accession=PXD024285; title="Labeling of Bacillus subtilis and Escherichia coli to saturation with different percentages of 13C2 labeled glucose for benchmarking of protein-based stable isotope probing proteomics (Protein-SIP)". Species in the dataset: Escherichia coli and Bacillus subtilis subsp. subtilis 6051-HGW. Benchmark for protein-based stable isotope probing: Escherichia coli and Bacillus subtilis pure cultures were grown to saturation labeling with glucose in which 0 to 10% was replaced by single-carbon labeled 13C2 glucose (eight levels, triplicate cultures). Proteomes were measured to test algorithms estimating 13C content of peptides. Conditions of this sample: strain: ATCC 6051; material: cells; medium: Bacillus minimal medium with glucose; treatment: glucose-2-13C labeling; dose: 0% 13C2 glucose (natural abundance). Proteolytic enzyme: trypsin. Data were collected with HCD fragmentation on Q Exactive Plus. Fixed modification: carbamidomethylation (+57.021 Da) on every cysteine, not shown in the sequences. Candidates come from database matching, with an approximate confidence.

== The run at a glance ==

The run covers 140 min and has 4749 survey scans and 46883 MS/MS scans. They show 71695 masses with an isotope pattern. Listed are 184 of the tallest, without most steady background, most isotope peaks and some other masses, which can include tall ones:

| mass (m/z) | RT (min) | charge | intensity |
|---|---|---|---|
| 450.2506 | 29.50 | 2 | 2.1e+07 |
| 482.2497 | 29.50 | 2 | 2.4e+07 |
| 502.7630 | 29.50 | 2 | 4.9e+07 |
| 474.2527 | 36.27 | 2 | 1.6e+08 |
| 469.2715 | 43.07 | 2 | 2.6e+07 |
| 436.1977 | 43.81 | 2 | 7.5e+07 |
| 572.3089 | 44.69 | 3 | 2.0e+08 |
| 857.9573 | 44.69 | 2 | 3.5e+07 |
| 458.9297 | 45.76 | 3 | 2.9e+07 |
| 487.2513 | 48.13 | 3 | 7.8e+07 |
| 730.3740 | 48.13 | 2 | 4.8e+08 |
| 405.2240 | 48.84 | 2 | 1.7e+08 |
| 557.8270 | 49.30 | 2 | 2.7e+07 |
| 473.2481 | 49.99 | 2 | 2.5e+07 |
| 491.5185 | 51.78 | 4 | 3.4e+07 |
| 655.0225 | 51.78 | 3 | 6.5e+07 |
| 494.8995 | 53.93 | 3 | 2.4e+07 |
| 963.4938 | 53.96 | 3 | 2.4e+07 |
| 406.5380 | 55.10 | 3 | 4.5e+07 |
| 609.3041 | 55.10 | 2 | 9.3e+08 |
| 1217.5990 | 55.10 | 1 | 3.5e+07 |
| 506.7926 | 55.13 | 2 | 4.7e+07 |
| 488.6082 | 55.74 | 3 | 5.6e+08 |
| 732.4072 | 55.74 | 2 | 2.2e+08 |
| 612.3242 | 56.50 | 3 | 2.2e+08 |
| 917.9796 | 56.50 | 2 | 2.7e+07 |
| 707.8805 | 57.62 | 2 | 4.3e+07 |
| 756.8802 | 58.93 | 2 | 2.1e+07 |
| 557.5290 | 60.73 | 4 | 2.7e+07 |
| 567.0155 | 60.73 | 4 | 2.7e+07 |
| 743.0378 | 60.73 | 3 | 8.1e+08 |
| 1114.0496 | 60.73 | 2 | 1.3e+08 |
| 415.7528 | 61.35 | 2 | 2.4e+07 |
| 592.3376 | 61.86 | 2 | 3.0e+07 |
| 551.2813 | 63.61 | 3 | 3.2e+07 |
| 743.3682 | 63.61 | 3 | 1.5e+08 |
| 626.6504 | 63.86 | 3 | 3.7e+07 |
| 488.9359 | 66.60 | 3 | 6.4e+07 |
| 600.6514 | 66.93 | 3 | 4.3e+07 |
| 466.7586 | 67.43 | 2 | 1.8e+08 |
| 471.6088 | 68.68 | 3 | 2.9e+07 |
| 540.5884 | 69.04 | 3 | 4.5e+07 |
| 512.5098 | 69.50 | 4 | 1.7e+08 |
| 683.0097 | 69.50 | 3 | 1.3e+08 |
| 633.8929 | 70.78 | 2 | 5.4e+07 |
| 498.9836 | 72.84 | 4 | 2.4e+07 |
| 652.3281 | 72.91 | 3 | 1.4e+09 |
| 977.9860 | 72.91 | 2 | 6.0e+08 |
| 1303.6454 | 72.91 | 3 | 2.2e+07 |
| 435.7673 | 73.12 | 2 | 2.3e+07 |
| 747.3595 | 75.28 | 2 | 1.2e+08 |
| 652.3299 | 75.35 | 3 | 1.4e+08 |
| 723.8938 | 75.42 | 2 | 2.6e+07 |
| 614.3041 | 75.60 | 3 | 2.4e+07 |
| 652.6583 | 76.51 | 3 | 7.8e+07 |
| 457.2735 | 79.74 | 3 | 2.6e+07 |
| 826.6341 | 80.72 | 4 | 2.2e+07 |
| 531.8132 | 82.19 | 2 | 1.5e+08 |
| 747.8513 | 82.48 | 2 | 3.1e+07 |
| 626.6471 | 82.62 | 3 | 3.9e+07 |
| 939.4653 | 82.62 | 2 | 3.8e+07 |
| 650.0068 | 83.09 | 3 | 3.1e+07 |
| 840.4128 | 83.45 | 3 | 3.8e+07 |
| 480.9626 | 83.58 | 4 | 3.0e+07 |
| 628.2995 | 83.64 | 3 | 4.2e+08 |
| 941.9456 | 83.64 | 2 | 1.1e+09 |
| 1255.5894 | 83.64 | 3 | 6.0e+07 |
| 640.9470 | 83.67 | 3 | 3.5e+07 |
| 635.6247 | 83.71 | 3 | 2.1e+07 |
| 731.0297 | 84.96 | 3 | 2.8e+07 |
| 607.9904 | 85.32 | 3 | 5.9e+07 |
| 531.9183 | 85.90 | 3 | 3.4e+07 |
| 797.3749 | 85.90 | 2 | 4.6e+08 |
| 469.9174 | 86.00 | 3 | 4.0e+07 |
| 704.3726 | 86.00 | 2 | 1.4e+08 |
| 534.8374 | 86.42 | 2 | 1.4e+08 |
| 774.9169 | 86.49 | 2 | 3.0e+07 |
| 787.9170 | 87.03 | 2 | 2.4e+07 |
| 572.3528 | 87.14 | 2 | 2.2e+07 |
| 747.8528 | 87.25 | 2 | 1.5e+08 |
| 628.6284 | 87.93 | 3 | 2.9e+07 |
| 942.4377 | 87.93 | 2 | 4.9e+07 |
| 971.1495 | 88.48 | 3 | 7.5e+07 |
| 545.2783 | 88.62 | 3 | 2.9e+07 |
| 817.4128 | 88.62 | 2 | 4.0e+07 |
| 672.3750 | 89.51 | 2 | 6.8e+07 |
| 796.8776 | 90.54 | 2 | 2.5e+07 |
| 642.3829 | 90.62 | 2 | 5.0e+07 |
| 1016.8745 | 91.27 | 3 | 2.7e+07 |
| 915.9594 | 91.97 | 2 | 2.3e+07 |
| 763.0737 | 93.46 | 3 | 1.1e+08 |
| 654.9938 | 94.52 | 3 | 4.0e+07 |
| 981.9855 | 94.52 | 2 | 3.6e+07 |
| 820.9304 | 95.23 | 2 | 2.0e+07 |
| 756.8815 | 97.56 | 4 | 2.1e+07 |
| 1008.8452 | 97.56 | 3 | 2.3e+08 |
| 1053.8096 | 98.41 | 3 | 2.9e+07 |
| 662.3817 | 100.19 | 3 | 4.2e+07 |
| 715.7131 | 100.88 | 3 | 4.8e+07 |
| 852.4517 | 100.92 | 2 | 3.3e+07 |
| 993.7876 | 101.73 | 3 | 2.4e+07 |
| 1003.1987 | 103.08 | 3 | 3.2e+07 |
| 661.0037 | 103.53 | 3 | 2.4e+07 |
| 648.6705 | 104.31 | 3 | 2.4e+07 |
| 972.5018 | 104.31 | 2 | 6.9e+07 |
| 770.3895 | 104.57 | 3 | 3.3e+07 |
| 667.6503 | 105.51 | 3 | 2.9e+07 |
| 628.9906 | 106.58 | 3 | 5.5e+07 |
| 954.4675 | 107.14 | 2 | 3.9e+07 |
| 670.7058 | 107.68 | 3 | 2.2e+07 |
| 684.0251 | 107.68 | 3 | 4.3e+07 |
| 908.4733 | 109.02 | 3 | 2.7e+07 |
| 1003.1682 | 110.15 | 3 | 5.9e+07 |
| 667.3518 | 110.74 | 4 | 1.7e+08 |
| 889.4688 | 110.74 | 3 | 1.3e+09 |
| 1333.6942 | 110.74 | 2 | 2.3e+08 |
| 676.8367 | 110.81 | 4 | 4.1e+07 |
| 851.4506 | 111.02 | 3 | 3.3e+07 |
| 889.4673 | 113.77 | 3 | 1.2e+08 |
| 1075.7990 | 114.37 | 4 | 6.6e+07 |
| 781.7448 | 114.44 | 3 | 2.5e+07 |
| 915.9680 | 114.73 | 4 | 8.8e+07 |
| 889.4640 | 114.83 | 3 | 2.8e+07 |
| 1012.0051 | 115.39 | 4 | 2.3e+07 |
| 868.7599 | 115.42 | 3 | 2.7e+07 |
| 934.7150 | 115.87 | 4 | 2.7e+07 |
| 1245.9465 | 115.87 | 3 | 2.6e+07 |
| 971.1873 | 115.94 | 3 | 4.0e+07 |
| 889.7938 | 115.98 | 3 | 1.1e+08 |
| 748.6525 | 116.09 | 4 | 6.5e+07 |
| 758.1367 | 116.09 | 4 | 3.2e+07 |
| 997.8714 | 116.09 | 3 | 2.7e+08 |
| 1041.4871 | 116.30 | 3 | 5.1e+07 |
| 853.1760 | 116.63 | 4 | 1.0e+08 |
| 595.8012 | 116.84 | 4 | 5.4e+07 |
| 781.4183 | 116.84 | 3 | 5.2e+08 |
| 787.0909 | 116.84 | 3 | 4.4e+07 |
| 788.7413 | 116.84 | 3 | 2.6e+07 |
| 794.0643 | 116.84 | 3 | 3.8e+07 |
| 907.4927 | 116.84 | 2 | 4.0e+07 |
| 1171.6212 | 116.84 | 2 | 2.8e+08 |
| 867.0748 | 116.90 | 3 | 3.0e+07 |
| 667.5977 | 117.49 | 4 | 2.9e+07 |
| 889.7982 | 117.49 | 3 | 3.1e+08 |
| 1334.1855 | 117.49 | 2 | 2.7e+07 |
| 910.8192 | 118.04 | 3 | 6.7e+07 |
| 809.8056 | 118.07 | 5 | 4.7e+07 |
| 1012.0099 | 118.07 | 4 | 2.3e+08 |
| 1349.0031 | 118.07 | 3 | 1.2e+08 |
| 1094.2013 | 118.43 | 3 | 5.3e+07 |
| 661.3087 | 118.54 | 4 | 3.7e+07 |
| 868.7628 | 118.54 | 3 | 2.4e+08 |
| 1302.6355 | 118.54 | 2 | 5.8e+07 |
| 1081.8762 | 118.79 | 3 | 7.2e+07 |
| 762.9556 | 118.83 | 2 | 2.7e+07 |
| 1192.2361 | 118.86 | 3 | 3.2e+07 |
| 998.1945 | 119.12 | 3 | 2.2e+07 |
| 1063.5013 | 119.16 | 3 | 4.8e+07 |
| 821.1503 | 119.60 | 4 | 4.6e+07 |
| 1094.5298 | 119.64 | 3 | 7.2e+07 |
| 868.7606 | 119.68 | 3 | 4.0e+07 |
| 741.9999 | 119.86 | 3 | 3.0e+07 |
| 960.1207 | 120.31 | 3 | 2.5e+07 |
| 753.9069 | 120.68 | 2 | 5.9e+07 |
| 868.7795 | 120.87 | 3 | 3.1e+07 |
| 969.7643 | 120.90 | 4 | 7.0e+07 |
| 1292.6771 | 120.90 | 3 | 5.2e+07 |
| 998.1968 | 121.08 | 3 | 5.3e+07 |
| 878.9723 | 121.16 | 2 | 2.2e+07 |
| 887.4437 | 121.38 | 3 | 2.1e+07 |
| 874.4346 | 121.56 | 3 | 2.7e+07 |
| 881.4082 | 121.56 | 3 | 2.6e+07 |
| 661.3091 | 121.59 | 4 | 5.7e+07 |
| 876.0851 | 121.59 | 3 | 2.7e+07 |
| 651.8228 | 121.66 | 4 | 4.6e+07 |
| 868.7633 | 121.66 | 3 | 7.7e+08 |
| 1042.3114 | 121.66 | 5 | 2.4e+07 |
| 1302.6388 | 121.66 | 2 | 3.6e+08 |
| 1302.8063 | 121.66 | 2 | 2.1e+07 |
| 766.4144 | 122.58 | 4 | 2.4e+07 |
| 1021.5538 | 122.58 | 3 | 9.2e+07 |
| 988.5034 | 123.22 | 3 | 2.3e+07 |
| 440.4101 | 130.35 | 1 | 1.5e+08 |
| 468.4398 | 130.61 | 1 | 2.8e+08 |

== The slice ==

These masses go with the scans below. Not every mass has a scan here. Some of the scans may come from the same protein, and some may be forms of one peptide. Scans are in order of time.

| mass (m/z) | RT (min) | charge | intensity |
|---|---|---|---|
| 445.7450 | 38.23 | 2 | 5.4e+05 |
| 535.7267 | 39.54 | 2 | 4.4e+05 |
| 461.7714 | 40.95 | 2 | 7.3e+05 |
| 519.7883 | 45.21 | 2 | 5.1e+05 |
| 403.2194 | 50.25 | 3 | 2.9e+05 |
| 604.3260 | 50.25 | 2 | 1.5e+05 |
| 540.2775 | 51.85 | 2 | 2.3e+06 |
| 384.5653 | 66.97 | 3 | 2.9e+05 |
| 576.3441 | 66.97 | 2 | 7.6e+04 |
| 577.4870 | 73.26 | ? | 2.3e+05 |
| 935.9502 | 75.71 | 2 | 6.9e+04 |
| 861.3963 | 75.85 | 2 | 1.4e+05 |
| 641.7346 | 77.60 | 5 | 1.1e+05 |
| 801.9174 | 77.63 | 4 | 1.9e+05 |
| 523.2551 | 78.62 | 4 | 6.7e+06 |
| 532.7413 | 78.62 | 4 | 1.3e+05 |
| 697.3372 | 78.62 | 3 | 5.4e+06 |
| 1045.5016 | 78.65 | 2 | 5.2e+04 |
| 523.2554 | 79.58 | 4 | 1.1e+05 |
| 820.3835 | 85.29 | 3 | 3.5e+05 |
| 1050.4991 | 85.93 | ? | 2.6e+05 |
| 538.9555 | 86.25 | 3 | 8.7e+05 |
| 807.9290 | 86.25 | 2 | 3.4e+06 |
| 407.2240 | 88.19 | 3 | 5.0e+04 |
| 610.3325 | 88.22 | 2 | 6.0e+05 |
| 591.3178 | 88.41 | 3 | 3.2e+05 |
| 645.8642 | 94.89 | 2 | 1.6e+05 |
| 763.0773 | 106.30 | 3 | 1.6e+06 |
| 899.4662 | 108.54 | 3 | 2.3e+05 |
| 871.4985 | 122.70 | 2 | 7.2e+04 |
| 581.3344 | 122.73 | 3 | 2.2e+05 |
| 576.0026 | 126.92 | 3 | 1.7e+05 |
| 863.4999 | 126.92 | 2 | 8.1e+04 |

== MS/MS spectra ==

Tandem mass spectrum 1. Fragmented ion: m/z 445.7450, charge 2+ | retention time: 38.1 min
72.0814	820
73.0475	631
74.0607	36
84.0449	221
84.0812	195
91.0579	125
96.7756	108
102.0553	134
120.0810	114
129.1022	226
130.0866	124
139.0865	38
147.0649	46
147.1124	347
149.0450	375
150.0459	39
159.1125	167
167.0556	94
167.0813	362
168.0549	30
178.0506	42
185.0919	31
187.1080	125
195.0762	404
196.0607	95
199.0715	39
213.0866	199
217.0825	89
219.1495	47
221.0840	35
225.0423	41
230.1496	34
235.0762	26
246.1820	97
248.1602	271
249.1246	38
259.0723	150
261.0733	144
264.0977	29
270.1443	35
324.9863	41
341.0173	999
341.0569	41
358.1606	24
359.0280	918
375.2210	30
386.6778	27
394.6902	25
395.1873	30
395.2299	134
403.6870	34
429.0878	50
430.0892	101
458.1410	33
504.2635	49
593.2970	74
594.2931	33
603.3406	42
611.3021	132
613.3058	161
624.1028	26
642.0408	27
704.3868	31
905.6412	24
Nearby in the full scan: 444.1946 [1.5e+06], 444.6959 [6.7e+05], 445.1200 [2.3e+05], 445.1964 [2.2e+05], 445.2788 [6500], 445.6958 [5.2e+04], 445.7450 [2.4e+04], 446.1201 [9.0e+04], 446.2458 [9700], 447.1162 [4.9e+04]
Peak identities: 147.1124: y1 +K, 246.1820: y2 +V, 375.2210: y3 +E, 504.2635: y4 +E, 603.3406: y5 +V, 704.3868: y6 +T, 187.1080: b2 +VS, 129.1022: y1-H2O, 130.0866: y1-NH3, 270.1443: b3-H2O, 159.1125: a2, 358.1606: int(VEE), 72.0814: imm(V), 74.0607: imm(T), 84.0449: imm(E-H2O), 84.0812: imm(K-NH3), 102.0553: imm(E)
Best match: VSTVEEVK - very strong, 99%

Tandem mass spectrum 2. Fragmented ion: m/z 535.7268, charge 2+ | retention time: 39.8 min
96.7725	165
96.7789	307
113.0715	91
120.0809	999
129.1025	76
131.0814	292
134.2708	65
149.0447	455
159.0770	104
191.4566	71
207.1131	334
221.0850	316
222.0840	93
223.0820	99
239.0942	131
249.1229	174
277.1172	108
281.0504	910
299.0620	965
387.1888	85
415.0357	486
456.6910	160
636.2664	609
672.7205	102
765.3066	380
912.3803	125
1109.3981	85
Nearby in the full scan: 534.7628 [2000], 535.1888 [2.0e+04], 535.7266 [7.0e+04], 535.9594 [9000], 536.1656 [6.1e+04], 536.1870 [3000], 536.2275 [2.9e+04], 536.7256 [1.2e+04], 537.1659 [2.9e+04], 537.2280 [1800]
Peak identities: 636.2664: y5, 765.3066: y6 +E, 912.3803: y7 +F, 456.6910: y7 2+, 159.0770: b2 +AS, 129.1025: y1-H2O, 387.1888: y3-H2O, 131.0814: a2, 120.0809: imm(F)
Best match: ASFECAEEK - strong, 90%

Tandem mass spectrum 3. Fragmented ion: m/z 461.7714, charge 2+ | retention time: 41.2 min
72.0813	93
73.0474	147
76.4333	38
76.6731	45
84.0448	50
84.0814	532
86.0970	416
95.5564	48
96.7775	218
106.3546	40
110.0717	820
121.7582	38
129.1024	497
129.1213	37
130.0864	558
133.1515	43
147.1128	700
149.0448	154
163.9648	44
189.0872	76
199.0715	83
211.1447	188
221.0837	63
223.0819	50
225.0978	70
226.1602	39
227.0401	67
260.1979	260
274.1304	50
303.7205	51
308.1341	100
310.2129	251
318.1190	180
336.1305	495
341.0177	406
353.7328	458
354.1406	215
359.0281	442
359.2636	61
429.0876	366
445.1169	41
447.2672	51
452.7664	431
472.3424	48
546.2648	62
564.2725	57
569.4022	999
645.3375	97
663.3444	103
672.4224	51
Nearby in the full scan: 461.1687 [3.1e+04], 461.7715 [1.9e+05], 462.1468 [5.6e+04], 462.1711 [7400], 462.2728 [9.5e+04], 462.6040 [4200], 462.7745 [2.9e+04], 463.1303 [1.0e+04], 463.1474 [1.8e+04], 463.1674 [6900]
Peak identities: 147.1128: y1 +K, 260.1979: y2 +L, 359.2636: y3 +V, 472.3424: y4 +L, 569.4022: y5 +P, 353.7328: y6 2+ +H, 354.1406: b3 +ESH, 564.2725: b5 +PL, 663.3444: b6 +V, 129.1024: y1-H2O, 130.0864: y1-NH3, 199.0715: b2-H2O, 336.1305: b3-H2O, 546.2648: b5-H2O, 645.3375: b6-H2O, 189.0872: a2, 452.7664: prec-H2O 2+, 211.1447: int(PL), 225.0978: int(SH), 310.2129: int(PLV), 447.2672: int(HPLV), 72.0813: imm(V), 84.0448: imm(E-H2O), 84.0814: imm(K-NH3), 86.0970: imm(L/I), 110.0717: imm(H)
Best match: ESHPLVLK - very strong, 99%

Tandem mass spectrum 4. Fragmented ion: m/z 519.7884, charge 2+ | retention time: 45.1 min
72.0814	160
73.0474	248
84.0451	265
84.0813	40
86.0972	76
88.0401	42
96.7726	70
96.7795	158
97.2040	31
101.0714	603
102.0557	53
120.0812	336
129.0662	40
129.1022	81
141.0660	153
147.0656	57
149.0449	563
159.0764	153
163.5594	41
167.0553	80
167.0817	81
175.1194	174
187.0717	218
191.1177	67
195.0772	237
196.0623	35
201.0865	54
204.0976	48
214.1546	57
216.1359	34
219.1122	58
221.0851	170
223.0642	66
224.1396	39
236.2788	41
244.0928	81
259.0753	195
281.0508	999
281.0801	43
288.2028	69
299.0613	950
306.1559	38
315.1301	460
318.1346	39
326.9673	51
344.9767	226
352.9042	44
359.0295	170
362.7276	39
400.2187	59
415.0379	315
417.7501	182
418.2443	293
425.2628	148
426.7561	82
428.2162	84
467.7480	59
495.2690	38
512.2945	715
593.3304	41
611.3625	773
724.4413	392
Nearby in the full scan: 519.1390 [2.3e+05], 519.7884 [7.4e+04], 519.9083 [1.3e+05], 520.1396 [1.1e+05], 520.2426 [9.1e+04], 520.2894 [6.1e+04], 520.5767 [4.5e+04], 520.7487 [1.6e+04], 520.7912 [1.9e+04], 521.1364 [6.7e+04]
Peak identities: 175.1194: y1 +R, 288.2028: y2 +L, 425.2628: y3 +H, 512.2945: y4 +S, 611.3625: y5 +V, 724.4413: y6 +L, 362.7276: y6 2+, 426.7561: y7 2+ +Q, 187.0717: b2 +AD, 315.1301: b3 +Q, 428.2162: b4 +L, 495.2690: y4-NH3, 417.7501: y7-H2O 2+, 418.2443: y7-NH3 2+, 159.0764: a2, 400.2187: a4, 72.0814: imm(V), 84.0451: imm(Q-NH3), 86.0972: imm(L/I), 88.0401: imm(D), 101.0714: imm(Q)
Best match: ADQLVSHLR - very strong, 99%

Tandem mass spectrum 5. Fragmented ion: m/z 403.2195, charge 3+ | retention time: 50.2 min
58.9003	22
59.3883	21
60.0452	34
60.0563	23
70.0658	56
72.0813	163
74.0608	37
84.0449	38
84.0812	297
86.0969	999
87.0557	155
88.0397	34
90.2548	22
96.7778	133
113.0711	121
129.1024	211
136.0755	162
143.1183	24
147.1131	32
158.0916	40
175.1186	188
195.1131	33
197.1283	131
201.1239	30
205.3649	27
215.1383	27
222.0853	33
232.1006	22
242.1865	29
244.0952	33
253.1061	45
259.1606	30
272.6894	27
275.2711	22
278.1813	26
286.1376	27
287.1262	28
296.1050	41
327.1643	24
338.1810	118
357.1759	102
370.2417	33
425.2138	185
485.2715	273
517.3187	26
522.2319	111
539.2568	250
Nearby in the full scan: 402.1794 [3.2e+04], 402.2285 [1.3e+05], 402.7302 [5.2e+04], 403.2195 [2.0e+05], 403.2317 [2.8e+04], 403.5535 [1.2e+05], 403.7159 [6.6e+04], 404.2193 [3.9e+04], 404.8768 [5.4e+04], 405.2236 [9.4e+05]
Peak identities: 175.1186: y1 +R, 338.1810: y2 +Y, 425.2138: y3 +S, 539.2568: y4 +N, 242.1865: b2 +KL, 370.2417: b3 +Q, 485.2715: b4 +D, 158.0916: y1-NH3, 522.2319: y4-NH3, 357.1759: int(LQD), 60.0452: imm(S), 84.0449: imm(Q-NH3), 84.0812: imm(K-NH3), 86.0969: imm(L/I), 87.0557: imm(N), 88.0397: imm(D), 136.0755: imm(Y)
Best match: KLQDLANSYR - very strong, 99%

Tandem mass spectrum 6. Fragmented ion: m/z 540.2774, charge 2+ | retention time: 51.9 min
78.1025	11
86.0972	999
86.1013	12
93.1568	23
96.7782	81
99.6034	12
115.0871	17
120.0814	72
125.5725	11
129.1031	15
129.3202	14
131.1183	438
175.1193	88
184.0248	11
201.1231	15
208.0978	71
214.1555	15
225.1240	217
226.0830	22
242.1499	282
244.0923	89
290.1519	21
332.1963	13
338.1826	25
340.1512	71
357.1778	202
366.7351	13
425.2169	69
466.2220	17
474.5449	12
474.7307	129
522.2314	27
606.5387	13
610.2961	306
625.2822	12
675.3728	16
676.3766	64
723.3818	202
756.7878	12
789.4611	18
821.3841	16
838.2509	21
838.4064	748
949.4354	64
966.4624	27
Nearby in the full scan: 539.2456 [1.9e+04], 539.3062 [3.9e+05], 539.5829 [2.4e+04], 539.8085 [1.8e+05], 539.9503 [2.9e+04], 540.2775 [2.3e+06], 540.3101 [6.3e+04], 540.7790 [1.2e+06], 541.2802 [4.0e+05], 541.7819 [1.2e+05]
Relative to scan 5, this peptide measures about 128.10 Da lighter. Recurring here: scan 5's y1, y2 and y3. Shifted by that mass: that scan's b3 to 242.1499 (b2 here), b4 to 357.1778 (b3 here).
Peak identities: 175.1193: y1 +R, 338.1826: y2 +Y, 425.2169: y3 +S, 610.2961: y5 +AN, 723.3818: y6 +L, 838.4064: y7 +D, 966.4624: y8 +Q, 242.1499: b2 +LQ, 357.1778: b3 +D, 522.2314: y4-NH3, 821.3841: y7-NH3, 949.4354: y8-NH3, 474.7307: y8-H2O 2+, 225.1240: b2-NH3, 340.1512: b3-NH3, 214.1555: a2, 244.0923: int(QD), 86.0972: imm(L/I)
Best match: LQDLANSYR - very strong, 99%

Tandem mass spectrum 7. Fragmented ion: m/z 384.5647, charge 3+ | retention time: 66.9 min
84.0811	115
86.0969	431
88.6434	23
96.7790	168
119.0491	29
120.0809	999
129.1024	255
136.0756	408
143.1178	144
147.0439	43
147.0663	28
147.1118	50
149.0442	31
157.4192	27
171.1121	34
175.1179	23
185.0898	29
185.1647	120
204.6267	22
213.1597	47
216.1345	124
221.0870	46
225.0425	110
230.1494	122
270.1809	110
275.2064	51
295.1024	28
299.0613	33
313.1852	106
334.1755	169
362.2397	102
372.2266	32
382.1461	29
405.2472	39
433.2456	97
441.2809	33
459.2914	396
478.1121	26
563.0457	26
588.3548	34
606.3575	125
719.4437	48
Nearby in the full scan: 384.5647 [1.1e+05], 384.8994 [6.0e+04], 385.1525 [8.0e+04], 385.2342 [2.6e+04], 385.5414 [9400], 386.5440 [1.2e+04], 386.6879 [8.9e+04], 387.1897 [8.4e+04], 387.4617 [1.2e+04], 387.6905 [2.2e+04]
Peak identities: 147.1118: y1 +K, 275.2064: y2 +K, 362.2397: y3 +S, 459.2914: y4 +P, 230.1494: y4 2+, 606.3575: y5 +F, 719.4437: y6 +L, 334.1755: b3 +YGI, 433.2456: b4 +V, 129.1024: y1-H2O, 441.2809: y4-H2O, 588.3548: y5-H2O, 405.2472: a4, 143.1178: int(GI-CO), 171.1121: int(GI), 185.0898: int(PS), 185.1647: int(IV-CO), 213.1597: int(IV), 216.1345: int(SK), 270.1809: int(GIV), 313.1852: int(PSK), 84.0811: imm(K-NH3), 86.0969: imm(L/I), 120.0809: imm(F), 136.0756: imm(Y)
Best match: YGIVLFPSKK - very strong, 99%

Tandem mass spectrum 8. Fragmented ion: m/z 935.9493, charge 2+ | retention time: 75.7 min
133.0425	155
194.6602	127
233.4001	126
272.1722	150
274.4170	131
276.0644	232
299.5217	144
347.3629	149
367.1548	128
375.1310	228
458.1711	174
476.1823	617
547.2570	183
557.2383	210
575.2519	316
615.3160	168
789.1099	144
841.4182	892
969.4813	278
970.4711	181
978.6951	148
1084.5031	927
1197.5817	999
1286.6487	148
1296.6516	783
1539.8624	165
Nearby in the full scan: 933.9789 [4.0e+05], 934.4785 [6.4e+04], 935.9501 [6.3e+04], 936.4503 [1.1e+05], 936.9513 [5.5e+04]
Peak identities: 272.1722: y2 +PR, 615.3160: y6, 841.4182: y8 +PE, 969.4813: y9 +Q, 1084.5031: y10 +D, 1197.5817: y11 +L, 1296.6516: y12 +V, 476.1823: b4, 575.2519: b5 +V, 458.1711: b4-H2O, 557.2383: b5-H2O, 547.2570: a5, 276.0644: int(CD), 375.1310: int(CDV), 133.0425: imm(C(cam))
Best match: SLCDVVLDQPENASAPR - very strong, 99%

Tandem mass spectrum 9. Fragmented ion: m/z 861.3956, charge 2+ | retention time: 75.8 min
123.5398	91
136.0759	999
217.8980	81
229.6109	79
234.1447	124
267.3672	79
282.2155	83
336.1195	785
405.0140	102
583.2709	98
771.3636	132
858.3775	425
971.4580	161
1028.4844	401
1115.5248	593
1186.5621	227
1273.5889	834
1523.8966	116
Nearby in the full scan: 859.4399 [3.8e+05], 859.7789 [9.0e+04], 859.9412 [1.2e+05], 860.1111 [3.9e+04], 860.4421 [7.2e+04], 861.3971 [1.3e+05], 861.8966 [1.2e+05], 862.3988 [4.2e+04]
Peak identities: 234.1447: y2 +SK, 583.2709: y5 +YAD, 771.3636: y7 +ST, 858.3775: y8 +S, 971.4580: y9 +L, 1028.4844: y10 +G, 1115.5248: y11 +S, 1186.5621: y12 +A, 1273.5889: y13 +S, 336.1195: b3 +DGY, 136.0759: imm(Y)
Best match: DGYLSASGLSSTYADSK - very strong, 99%

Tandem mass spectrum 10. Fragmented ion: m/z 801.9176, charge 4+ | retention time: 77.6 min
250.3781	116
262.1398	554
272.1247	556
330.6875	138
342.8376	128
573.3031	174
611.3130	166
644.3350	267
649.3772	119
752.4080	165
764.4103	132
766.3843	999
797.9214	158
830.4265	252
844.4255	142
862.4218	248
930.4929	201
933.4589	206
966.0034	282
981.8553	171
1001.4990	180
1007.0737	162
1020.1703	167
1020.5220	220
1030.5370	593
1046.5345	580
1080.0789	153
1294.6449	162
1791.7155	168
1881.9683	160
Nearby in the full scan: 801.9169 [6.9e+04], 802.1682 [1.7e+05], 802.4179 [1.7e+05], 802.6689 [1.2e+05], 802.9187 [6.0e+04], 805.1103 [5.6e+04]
Peak identities: 262.1398: y2 +DK, 330.6875: y5 2+ +RIE, 766.3843: y14 2+, 830.4265: y15 2+ +K, 930.4929: y17 2+ +TV, 966.0034: y18 2+ +A, 644.3350: y18 3+, 1030.5370: y19 2+ +E, 1080.0789: y20 2+ +V, 862.4218: b8, 933.4589: b9 +A, 1046.5345: b10 +I, 573.3031: b11 2+ +V, 981.8553: b28 3+, 1020.1703: b29 3+ +D, 844.4255: y7-H2O, 272.1247: b3-H2O, 764.4103: b15-H2O 2+
Best match: TTSISKDEAIVEATVKPVDASSLSDRIEDK - strong, 90%

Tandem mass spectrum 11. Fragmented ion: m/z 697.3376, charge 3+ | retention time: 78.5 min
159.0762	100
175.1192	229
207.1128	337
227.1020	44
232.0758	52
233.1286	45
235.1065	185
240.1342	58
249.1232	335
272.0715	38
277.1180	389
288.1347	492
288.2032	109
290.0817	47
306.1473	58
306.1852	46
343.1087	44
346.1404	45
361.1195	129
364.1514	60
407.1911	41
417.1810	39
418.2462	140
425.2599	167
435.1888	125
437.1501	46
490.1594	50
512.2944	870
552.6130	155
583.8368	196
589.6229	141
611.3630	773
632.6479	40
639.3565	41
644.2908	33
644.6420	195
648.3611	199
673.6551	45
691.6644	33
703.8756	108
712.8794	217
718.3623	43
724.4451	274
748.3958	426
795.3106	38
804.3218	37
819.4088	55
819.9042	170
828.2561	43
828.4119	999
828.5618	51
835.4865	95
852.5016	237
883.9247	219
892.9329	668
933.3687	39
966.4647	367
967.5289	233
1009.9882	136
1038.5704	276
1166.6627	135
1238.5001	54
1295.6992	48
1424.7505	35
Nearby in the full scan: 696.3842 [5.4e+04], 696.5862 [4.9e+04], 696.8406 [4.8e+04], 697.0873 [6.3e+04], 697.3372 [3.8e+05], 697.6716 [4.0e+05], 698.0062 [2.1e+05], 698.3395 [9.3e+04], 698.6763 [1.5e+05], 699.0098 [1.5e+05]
Against scan 4, this peptide measures about 1051.43 Da heavier. The peaks in common include that scan's y1, y2, y3, y4, y5 and y6. Shifted by that mass: that scan's b2 to 1238.5001 (b11 here).
Peak identities: 175.1192: y1 +R, 288.2032: y2 +L, 425.2599: y3 +H, 512.2944: y4 +S, 611.3630: y5 +V, 306.1852: y5 2+, 724.4451: y6 +L, 852.5016: y7 +Q, 967.5289: y8 +D, 1038.5704: y9 +A, 1166.6627: y10 +K, 583.8368: y10 2+, 1295.6992: y11 +E, 648.3611: y11 2+, 1424.7505: y12 +E, 712.8794: y12 2+, 748.3958: y13 2+ +A, 828.4119: y14 2+ +C, 892.9329: y15 2+ +E, 966.4647: y16 2+ +F, 1009.9882: y17 2+ +S, 673.6551: y17 3+, 159.0762: b2 +AS, 306.1473: b3 +F, 435.1888: b4 +E, 1238.5001: b11, 835.4865: y7-NH3, 418.2462: y7-NH3 2+, 639.3565: y11-H2O 2+, 703.8756: y12-H2O 2+, 819.4088: y14-H2O 2+, 819.9042: y14-NH3 2+, 883.9247: y15-H2O 2+, 288.1347: b3-H2O, 417.1810: b4-H2O, 407.1911: a4, 691.6644: prec-NH3 3+, 207.1128: int(SF-CO), 232.0758: int(CA), 235.1065: int(SF), 249.1232: int(FE-CO), 272.0715: int(EC-H2O), 277.1180: int(FE), 290.0817: int(EC), 343.1087: int(ECA-H2O), 346.1404: int(SFE-H2O), 361.1195: int(ECA), 364.1514: int(SFE), 437.1501: int(FEC), 490.1594: int(ECAE)
Best match: ASFECAEEKADQLVSHLR - very strong, 99%

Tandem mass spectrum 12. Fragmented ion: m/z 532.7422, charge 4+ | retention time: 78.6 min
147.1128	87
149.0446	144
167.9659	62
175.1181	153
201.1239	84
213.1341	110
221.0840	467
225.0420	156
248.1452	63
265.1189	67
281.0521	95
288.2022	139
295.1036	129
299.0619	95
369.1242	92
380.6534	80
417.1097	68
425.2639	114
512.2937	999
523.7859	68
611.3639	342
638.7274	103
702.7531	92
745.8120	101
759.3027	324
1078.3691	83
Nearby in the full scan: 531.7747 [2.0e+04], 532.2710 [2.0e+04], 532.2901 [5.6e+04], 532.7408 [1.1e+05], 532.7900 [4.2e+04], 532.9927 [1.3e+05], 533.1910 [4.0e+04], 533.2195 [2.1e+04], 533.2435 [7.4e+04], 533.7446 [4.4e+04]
Peak identities: 175.1181: y1 +R, 288.2022: y2 +L, 425.2639: y3 +H, 213.1341: y3 2+, 512.2937: y4 +S, 611.3639: y5 +V, 638.7274: b11 2+, 702.7531: b12 2+ +Q, 759.3027: b13 2+ +L
Best match: ASFECAEEKADQLVSHLR with a calcium ion in place of two protons (+37.947 Da); the site is not settled - weak, 40% or something else - weak, 60%

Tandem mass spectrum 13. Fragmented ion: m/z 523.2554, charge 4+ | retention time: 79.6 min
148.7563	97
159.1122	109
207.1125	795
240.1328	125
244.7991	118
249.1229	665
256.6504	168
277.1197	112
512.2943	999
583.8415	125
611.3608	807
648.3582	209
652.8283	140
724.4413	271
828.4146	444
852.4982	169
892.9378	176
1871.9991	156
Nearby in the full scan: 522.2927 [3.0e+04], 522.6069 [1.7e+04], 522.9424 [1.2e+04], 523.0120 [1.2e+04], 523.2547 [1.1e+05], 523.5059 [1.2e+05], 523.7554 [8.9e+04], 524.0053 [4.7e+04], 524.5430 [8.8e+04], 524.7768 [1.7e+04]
Same neutral mass as scan 11, at another charge. Shared peaks include that scan's y4, y5, y6, y7, y10 2+, y11 2+, y14 2+ and y15 2+.
Peak identities: 512.2943: y4, 256.6504: y4 2+, 611.3608: y5 +V, 724.4413: y6 +L, 852.4982: y7 +Q, 583.8415: y10 2+ +KAD, 648.3582: y11 2+ +E, 828.4146: y14 2+ +CAE, 892.9378: y15 2+ +E, 249.1229: int(FE-CO), 277.1197: int(FE)
Best match: ASFECAEEKADQLVSHLR - strong, 90%

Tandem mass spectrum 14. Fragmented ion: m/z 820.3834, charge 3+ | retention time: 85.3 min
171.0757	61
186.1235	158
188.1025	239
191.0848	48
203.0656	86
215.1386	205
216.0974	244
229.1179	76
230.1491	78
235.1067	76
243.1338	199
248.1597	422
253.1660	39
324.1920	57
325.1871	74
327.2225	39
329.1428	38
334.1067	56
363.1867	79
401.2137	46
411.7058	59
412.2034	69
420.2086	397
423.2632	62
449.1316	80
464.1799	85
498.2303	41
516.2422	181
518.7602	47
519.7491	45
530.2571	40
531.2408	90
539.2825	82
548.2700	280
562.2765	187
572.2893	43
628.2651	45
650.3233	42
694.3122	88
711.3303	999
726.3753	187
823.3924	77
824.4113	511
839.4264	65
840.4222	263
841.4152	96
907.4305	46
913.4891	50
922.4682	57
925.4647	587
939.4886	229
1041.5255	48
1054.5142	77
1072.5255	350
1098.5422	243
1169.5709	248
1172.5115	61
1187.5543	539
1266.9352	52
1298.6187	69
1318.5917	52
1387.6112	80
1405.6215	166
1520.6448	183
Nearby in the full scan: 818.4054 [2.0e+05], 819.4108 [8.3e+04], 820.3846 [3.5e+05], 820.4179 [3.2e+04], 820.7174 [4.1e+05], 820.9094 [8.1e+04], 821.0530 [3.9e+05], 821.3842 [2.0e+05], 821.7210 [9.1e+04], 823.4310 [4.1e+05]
Peak identities: 248.1597: y2 +TK, 363.1867: y3 +D, 420.2086: y4 +G, 548.2700: y5 +Q, 711.3303: y6 +Y, 824.4113: y7 +L, 925.4647: y8 +T, 1072.5255: y9 +F, 1187.5543: y10 +D, 1318.5917: y11 +M, 1405.6215: y12 +S, 1520.6448: y13 +D, 216.0974: b2 +NT, 401.2137: b4 +GK, 516.2422: b5 +D, 726.3753: b7 +PL, 840.4222: b8 +N, 939.4886: b9 +V, 1054.5142: b10 +D, 1387.6112: b13 +SMD, 694.3122: b13 2+, 230.1491: y2-H2O, 530.2571: y5-H2O, 531.2408: y5-NH3, 498.2303: b5-H2O, 823.3924: b8-NH3, 411.7058: b8-H2O 2+, 412.2034: b8-NH3 2+, 922.4682: b9-NH3, 518.7602: b10-H2O 2+, 562.2765: b11-H2O 2+, 188.1025: a2, 186.1235: int(GK), 203.0656: int(DS), 215.1386: int(TL), 325.1871: int(PLN), 329.1428: int(NVD), 334.1067: int(DSM), 449.1316: int(DSMD), 464.1799: int(YQGD), 539.2825: int(PLNVD)
Best match: NTGKDPLNVDSMDFTLYQGDTK - very strong, 99%

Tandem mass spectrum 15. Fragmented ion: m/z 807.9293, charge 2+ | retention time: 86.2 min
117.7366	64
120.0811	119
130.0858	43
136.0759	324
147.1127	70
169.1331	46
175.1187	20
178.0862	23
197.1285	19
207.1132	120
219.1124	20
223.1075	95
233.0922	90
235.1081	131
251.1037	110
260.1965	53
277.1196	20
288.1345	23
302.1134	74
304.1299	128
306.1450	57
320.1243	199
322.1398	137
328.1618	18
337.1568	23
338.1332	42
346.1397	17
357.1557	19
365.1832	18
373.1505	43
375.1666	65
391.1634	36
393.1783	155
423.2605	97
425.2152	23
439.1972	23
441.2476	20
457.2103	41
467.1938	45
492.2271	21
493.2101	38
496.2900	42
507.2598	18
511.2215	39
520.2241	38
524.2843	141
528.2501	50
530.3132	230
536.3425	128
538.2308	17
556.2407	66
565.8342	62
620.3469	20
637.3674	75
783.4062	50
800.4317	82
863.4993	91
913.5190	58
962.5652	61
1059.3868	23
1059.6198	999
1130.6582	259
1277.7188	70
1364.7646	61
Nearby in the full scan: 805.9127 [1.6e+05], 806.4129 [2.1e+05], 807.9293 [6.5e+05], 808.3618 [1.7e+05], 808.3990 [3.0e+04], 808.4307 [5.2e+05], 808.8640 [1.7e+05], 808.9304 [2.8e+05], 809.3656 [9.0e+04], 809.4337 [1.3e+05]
Peak identities: 147.1127: y1 +K, 260.1965: y2 +I, 423.2605: y3 +Y, 536.3425: y4 +I, 863.4993: y7 +NNV, 962.5652: y8 +V, 1059.6198: y9 +P, 530.3132: y9 2+, 1130.6582: y10 +A, 565.8342: y10 2+, 1277.7188: y11 +F, 1364.7646: y12 +S, 251.1037: b2 +YS, 338.1332: b3 +S, 556.2407: b5 +FA, 130.0858: y1-NH3, 233.0922: b2-H2O, 320.1243: b3-H2O, 467.1938: b4-H2O, 538.2308: b5-H2O, 223.1075: a2, 169.1331: int(PV-CO), 197.1285: int(PV), 207.1132: int(SF-CO), 219.1124: int(FA), 235.1081: int(SF), 288.1345: int(SFA-H2O), 304.1299: int(SSF-H2O), 306.1450: int(SFA), 322.1398: int(SSF), 328.1618: int(VNN), 393.1783: int(SSFA), 425.2152: int(PVNN), 441.2476: int(NNVI), 524.2843: int(PVNNV), 637.3674: int(PVNNVI), 120.0811: imm(F), 136.0759: imm(Y)
Best match: YSSFAPVNNVIYIK - very strong, 99%

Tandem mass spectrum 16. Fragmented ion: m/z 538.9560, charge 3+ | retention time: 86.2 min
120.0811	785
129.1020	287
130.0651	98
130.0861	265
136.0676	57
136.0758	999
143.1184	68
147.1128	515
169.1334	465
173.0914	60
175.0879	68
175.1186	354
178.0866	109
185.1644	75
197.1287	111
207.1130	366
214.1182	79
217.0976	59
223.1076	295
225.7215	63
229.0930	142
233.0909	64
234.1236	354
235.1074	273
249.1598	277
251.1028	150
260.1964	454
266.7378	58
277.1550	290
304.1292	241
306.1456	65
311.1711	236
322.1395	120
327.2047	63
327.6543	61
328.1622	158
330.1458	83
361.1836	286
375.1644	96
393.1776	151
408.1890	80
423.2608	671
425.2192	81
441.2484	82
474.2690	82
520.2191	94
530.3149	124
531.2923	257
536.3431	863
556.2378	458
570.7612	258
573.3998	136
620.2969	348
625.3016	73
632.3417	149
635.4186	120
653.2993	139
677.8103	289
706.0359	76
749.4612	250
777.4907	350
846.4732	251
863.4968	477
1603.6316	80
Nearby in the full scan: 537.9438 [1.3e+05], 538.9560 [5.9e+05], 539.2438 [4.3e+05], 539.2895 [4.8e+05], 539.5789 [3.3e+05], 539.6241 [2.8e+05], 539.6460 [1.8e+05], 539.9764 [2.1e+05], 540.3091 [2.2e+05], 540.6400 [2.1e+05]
The same neutral mass as scan 15, at another charge and at about the same time. Shared peaks include that scan's b2, b5, y1, y2, y3, y4, y7 and y9 2+.
Peak identities: 147.1128: y1 +K, 260.1964: y2 +I, 423.2608: y3 +Y, 536.3431: y4 +I, 635.4186: y5 +V, 749.4612: y6 +N, 863.4968: y7 +N, 530.3149: y9 2+ +PV, 251.1028: b2 +YS, 556.2378: b5 +SFA, 653.2993: b6 +P, 129.1020: y1-H2O, 130.0861: y1-NH3, 846.4732: y7-NH3, 233.0909: b2-H2O, 223.1076: a2, 625.3016: a6, 169.1334: int(PV-CO), 197.1287: int(PV), 207.1130: int(SF-CO), 214.1182: int(VN), 217.0976: int(SF-H2O), 229.0930: int(NN), 235.1074: int(SF), 249.1598: int(IY-CO), 277.1550: int(IY), 304.1292: int(SSF-H2O), 306.1456: int(SFA), 311.1711: int(PVN), 322.1395: int(SSF), 327.2047: int(NVI), 328.1622: int(VNN), 393.1776: int(SSFA), 441.2484: int(NNVI), 120.0811: imm(F), 136.0758: imm(Y)
Best match: YSSFAPVNNVIYIK - very strong, 99%

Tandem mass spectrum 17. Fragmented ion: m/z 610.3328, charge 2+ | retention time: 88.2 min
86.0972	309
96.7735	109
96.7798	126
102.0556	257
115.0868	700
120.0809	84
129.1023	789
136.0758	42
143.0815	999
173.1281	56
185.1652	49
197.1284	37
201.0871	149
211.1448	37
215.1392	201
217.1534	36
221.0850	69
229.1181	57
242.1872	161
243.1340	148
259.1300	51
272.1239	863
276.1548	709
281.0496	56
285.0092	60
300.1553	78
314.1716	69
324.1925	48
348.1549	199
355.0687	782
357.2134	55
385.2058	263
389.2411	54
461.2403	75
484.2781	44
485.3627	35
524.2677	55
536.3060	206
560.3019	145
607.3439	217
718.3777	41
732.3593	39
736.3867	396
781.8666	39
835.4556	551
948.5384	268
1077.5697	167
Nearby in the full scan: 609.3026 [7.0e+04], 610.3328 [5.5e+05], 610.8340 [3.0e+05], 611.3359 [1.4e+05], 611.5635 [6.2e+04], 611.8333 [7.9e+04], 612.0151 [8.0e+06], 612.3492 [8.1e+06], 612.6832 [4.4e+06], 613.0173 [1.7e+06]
Peak identities: 276.1548: y2 +KE, 389.2411: y3 +I, 536.3060: y4 +F, 607.3439: y5 +A, 736.3867: y6 +E, 835.4556: y7 +V, 948.5384: y8 +L, 143.0815: b2 +AA, 272.1239: b3 +E, 385.2058: b4 +L, 484.2781: b5 +V, 259.1300: y2-NH3, 718.3777: y6-H2O, 115.0868: a2, 357.2134: a4, 201.0871: int(AE), 215.1392: int(EL-CO), 229.1181: int(VE), 242.1872: int(IK), 243.1340: int(EL), 300.1553: int(VEA), 314.1716: int(AEL), 348.1549: int(EAF), 461.2403: int(EAFI), 86.0972: imm(L/I), 102.0556: imm(E), 120.0809: imm(F)
Best match: AAELVEAFIKE - very strong, 99%

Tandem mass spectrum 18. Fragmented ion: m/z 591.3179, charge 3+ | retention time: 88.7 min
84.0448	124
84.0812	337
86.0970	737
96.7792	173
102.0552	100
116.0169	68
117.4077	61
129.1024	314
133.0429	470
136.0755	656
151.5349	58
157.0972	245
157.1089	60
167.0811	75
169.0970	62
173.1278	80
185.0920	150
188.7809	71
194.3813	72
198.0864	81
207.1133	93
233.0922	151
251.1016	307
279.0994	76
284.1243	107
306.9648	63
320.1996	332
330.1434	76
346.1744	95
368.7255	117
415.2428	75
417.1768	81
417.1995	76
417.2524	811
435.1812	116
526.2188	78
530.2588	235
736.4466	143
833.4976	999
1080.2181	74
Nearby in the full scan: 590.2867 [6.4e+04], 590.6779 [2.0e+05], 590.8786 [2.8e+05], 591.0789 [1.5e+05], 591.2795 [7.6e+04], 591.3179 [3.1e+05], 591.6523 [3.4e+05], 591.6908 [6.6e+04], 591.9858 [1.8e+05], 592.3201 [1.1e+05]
Peak identities: 320.1996: y5 2+, 736.4466: y6 +P, 368.7255: y6 2+, 833.4976: y7 +P, 417.2524: y7 2+, 279.0994: b2 +YD, 157.1089: y1-H2O, 251.1016: a2, 157.0972: int(PS-CO), 167.0811: int(PS-H2O), 185.0920: int(PS), 86.0970: imm(L/I), 136.0755: imm(Y)
Best match: YDPSYSLIPPHLTLR - strong, 90%

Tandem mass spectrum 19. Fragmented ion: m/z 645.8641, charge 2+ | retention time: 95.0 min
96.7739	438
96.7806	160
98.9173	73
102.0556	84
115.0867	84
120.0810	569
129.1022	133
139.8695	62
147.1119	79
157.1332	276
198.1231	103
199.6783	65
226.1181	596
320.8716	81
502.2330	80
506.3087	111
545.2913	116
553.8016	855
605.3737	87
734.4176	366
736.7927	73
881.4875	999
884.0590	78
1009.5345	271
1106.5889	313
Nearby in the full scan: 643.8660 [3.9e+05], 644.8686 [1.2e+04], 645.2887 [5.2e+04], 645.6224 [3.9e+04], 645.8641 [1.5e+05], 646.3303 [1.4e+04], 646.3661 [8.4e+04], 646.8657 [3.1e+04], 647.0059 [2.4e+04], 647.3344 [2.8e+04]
Peak identities: 506.3087: y4, 605.3737: y5 +V, 734.4176: y6 +E, 881.4875: y7 +F, 1009.5345: y8 +Q, 1106.5889: y9 +P, 553.8016: y9 2+, 545.2913: y9-NH3 2+, 157.1332: a2, 198.1231: int(PQ-CO), 226.1181: int(PQ), 102.0556: imm(E), 120.0810: imm(F)
Best match: LAPQFEVALFR - very strong, 99%

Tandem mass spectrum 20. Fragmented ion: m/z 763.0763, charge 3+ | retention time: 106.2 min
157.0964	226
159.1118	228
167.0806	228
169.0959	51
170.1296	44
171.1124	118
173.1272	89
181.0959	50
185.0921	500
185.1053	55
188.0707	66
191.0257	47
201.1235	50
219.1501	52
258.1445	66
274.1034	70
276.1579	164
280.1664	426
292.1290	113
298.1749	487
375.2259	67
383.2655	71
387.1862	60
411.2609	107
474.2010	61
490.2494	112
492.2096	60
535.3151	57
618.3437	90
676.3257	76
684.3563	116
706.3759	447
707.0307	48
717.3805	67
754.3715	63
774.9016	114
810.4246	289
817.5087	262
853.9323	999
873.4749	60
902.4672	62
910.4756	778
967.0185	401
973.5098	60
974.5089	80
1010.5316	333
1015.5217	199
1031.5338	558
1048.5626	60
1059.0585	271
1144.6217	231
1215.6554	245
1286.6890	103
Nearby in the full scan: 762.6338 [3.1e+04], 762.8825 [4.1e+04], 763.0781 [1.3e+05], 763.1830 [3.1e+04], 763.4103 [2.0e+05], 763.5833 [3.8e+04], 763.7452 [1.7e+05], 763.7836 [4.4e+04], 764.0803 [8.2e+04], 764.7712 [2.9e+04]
Peak identities: 276.1579: y2 +EK, 375.2259: y3 +V, 490.2494: y4 +D, 618.3437: y5 +K, 974.5089: y8 +NEI, 1031.5338: y9 +G, 1144.6217: y10 +L, 1215.6554: y11 +A, 1286.6890: y12 +A, 717.3805: y13 2+ +F, 774.9016: y14 2+ +D, 810.4246: y15 2+ +A, 853.9323: y16 2+ +S, 910.4756: y17 2+ +L, 967.0185: y18 2+ +I, 1010.5316: y19 2+ +S, 1059.0585: y20 2+ +P, 706.3759: y20 3+, 171.1124: b2 +VA, 258.1445: y2-H2O, 157.0964: int(PS-CO), 167.0806: int(PS-H2O), 169.0959: int(AP), 173.1272: int(SI-CO), 185.0921: int(PS), 201.1235: int(SI), 274.1034: int(SAD), 280.1664: int(PSI-H2O), 298.1749: int(PSI), 387.1862: int(LSAD), 411.2609: int(PSIL)
Best match: VAPSILSADFAALGNEIKDVEK - very strong, 99%

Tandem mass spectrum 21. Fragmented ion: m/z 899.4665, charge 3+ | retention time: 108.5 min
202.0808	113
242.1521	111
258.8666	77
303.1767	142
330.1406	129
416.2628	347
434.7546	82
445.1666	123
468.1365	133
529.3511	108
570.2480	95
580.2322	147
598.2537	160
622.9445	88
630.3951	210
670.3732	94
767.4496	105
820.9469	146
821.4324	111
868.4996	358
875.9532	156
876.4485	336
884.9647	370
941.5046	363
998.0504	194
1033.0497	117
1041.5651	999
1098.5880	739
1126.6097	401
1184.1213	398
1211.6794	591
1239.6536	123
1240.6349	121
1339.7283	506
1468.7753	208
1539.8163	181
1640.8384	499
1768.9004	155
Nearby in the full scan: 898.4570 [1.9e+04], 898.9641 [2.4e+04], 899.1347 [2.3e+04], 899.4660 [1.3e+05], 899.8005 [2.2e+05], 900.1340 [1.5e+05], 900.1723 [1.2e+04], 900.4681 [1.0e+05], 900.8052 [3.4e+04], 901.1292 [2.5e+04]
Peak identities: 303.1767: y2 +QR, 416.2628: y3 +L, 529.3511: y4 +I, 630.3951: y5 +T, 767.4496: y6 +H, 868.4996: y7 +T, 434.7546: y7 2+, 1098.5880: y9 +TE, 1211.6794: y10 +L, 1339.7283: y12 +GA, 670.3732: y12 2+, 1468.7753: y13 +E, 1539.8163: y14 +A, 1640.8384: y15 +T, 820.9469: y15 2+, 1768.9004: y16 +Q, 884.9647: y16 2+, 941.5046: y17 2+ +I, 998.0504: y18 2+ +L, 1041.5651: y19 2+ +S, 1126.6097: y21 2+ +GI, 1184.1213: y22 2+ +D, 202.0808: b2 +NS, 330.1406: b3 +Q, 445.1666: b4 +D, 875.9532: y16-H2O 2+, 876.4485: y16-NH3 2+, 1033.0497: y19-NH3 2+, 1239.6536: y23-NH3 2+, 598.2537: b6-NH3, 242.1521: int(IQ)
Best match: NSQDGISLIQTAEGALTETHTILQR - moderate, 75% or something else - very weak, 25%

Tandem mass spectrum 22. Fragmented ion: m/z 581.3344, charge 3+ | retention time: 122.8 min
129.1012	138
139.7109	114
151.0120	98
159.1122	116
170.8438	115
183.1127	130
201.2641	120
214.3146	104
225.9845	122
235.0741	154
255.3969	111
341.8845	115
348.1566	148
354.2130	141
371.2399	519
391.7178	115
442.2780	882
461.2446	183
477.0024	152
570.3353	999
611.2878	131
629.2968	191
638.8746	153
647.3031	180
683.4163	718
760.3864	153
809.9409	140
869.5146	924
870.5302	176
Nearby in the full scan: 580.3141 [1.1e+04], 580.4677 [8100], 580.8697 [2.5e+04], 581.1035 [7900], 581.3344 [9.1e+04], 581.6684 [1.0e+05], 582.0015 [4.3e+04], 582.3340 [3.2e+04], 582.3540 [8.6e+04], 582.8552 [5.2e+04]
Peak identities: 371.2399: y3 +PVR, 442.2780: y4 +A, 570.3353: y5 +Q, 683.4163: y6 +L, 869.5146: y8 +SV, 647.3031: b6, 760.3864: b7 +L, 354.2130: y3-NH3, 629.2968: b6-H2O, 235.0741: int(SM[+15.9949]), 348.1566: int(LSM[+15.9949])
Best match: EGLLSM[+15.9949]LLSVLQAPVR - strong, 90%

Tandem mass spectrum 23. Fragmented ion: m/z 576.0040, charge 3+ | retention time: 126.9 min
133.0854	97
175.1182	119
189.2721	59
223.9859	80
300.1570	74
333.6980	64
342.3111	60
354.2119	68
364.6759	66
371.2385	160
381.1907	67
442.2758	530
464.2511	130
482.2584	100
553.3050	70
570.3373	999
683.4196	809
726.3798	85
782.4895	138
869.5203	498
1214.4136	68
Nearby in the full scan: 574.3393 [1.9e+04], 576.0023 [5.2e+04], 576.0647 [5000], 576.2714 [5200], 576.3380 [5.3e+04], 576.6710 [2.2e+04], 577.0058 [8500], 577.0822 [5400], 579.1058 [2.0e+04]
Compared with scan 22, this peptide measures about 15.99 Da lighter. Recurring here: that scan's y3, y4, y5, y6 and y8.
Peak identities: 175.1182: y1 +R, 371.2385: y3 +PV, 442.2758: y4 +A, 570.3373: y5 +Q, 683.4196: y6 +L, 782.4895: y7 +V, 869.5203: y8 +S, 300.1570: b3 +EGL, 354.2119: y3-NH3, 553.3050: y5-NH3, 333.6980: y6-NH3 2+, 482.2584: b5-H2O, 726.3798: b7-H2O
Best match: EGLLSMLLSVLQAPVR - very strong, 99%

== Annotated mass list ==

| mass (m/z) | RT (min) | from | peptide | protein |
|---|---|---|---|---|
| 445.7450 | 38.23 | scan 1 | VSTVEEVK | rplJ |
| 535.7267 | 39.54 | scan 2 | ASFECAEEK | yjcG |
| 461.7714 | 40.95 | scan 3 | ESHPLVLK | yjcG |
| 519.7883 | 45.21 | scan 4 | ADQLVSHLR | yjcG |
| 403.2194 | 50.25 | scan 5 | KLQDLANSYR | yjcG |
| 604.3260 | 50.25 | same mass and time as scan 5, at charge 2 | KLQDLANSYR | yjcG |
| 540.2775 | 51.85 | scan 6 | LQDLANSYR | yjcG |
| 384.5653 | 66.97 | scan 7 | YGIVLFPSKK | yjcG |
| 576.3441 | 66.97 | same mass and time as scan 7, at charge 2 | YGIVLFPSKK | yjcG |
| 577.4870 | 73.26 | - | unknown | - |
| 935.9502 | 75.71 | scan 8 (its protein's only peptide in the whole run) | SLCDVVLDQPENASAPR | ywdI (rests on one peptide) |
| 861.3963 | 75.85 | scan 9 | DGYLSASGLSSTYADSK | ycdA |
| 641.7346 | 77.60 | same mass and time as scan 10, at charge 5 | TTSISKDEAIVEATVKPVDASSLSDRIEDK | ycdA |
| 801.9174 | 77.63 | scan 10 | TTSISKDEAIVEATVKPVDASSLSDRIEDK | ycdA |
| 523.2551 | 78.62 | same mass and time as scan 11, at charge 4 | ASFECAEEKADQLVSHLR | yjcG |
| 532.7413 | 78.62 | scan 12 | ASFECAEEKADQLVSHLR and a calcium ion in place of two protons (+37.947 Da), position not fixed by the fragments (only a guess) | yjcG, if the peptide is right |
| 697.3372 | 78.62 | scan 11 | ASFECAEEKADQLVSHLR | yjcG |
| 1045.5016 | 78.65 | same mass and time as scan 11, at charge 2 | ASFECAEEKADQLVSHLR | yjcG |
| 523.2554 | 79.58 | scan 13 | ASFECAEEKADQLVSHLR | yjcG |
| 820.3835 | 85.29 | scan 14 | NTGKDPLNVDSMDFTLYQGDTK | ycdA |
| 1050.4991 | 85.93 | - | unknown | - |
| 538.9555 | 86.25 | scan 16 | YSSFAPVNNVIYIK | yjcG |
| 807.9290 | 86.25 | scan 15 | YSSFAPVNNVIYIK | yjcG |
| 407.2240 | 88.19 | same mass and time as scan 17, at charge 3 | AAELVEAFIKE | ycdA |
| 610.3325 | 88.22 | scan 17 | AAELVEAFIKE | ycdA |
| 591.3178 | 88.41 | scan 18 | YDPSYSLIPPHLTLR | yjcG |
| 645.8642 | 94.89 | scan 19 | LAPQFEVALFR | degS |
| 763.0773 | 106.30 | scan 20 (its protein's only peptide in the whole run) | VAPSILSADFAALGNEIKDVEK | rpe (rests on one peptide) |
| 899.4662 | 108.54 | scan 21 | NSQDGISLIQTAEGALTETHTILQR (uncertain) | - |
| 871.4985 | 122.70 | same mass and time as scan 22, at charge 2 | EGLLSM[+15.9949]LLSVLQAPVR | rplJ |
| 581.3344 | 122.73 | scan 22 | EGLLSM[+15.9949]LLSVLQAPVR | rplJ |
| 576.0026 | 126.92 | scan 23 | EGLLSMLLSVLQAPVR | rplJ |
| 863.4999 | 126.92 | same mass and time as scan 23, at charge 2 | EGLLSMLLSVLQAPVR | rplJ |

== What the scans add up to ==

- Scans 1, 22 and 23: 2 peptides of Large ribosomal subunit protein uL10 (rplJ, P42923). These scans cover residues 117-124 and 133-148 of its 166 residues.
- Scans 2, 3, 4, 5, 6, 7, 11, 13, 15, 16 and 18: 9 peptides of Putative phosphoesterase YjcG (yjcG, O31629). These scans cover residues 3-21, 24-56, 61-68 and 72-85 of its 171 residues. Scan 12 may belong here too.
- Scans 9, 10, 14 and 17: 4 peptides of Uncharacterized lipoprotein YcdA (ycdA, O34538). These scans cover residues 77-98, 215-231, 254-283 and 344-354 of its 354 residues.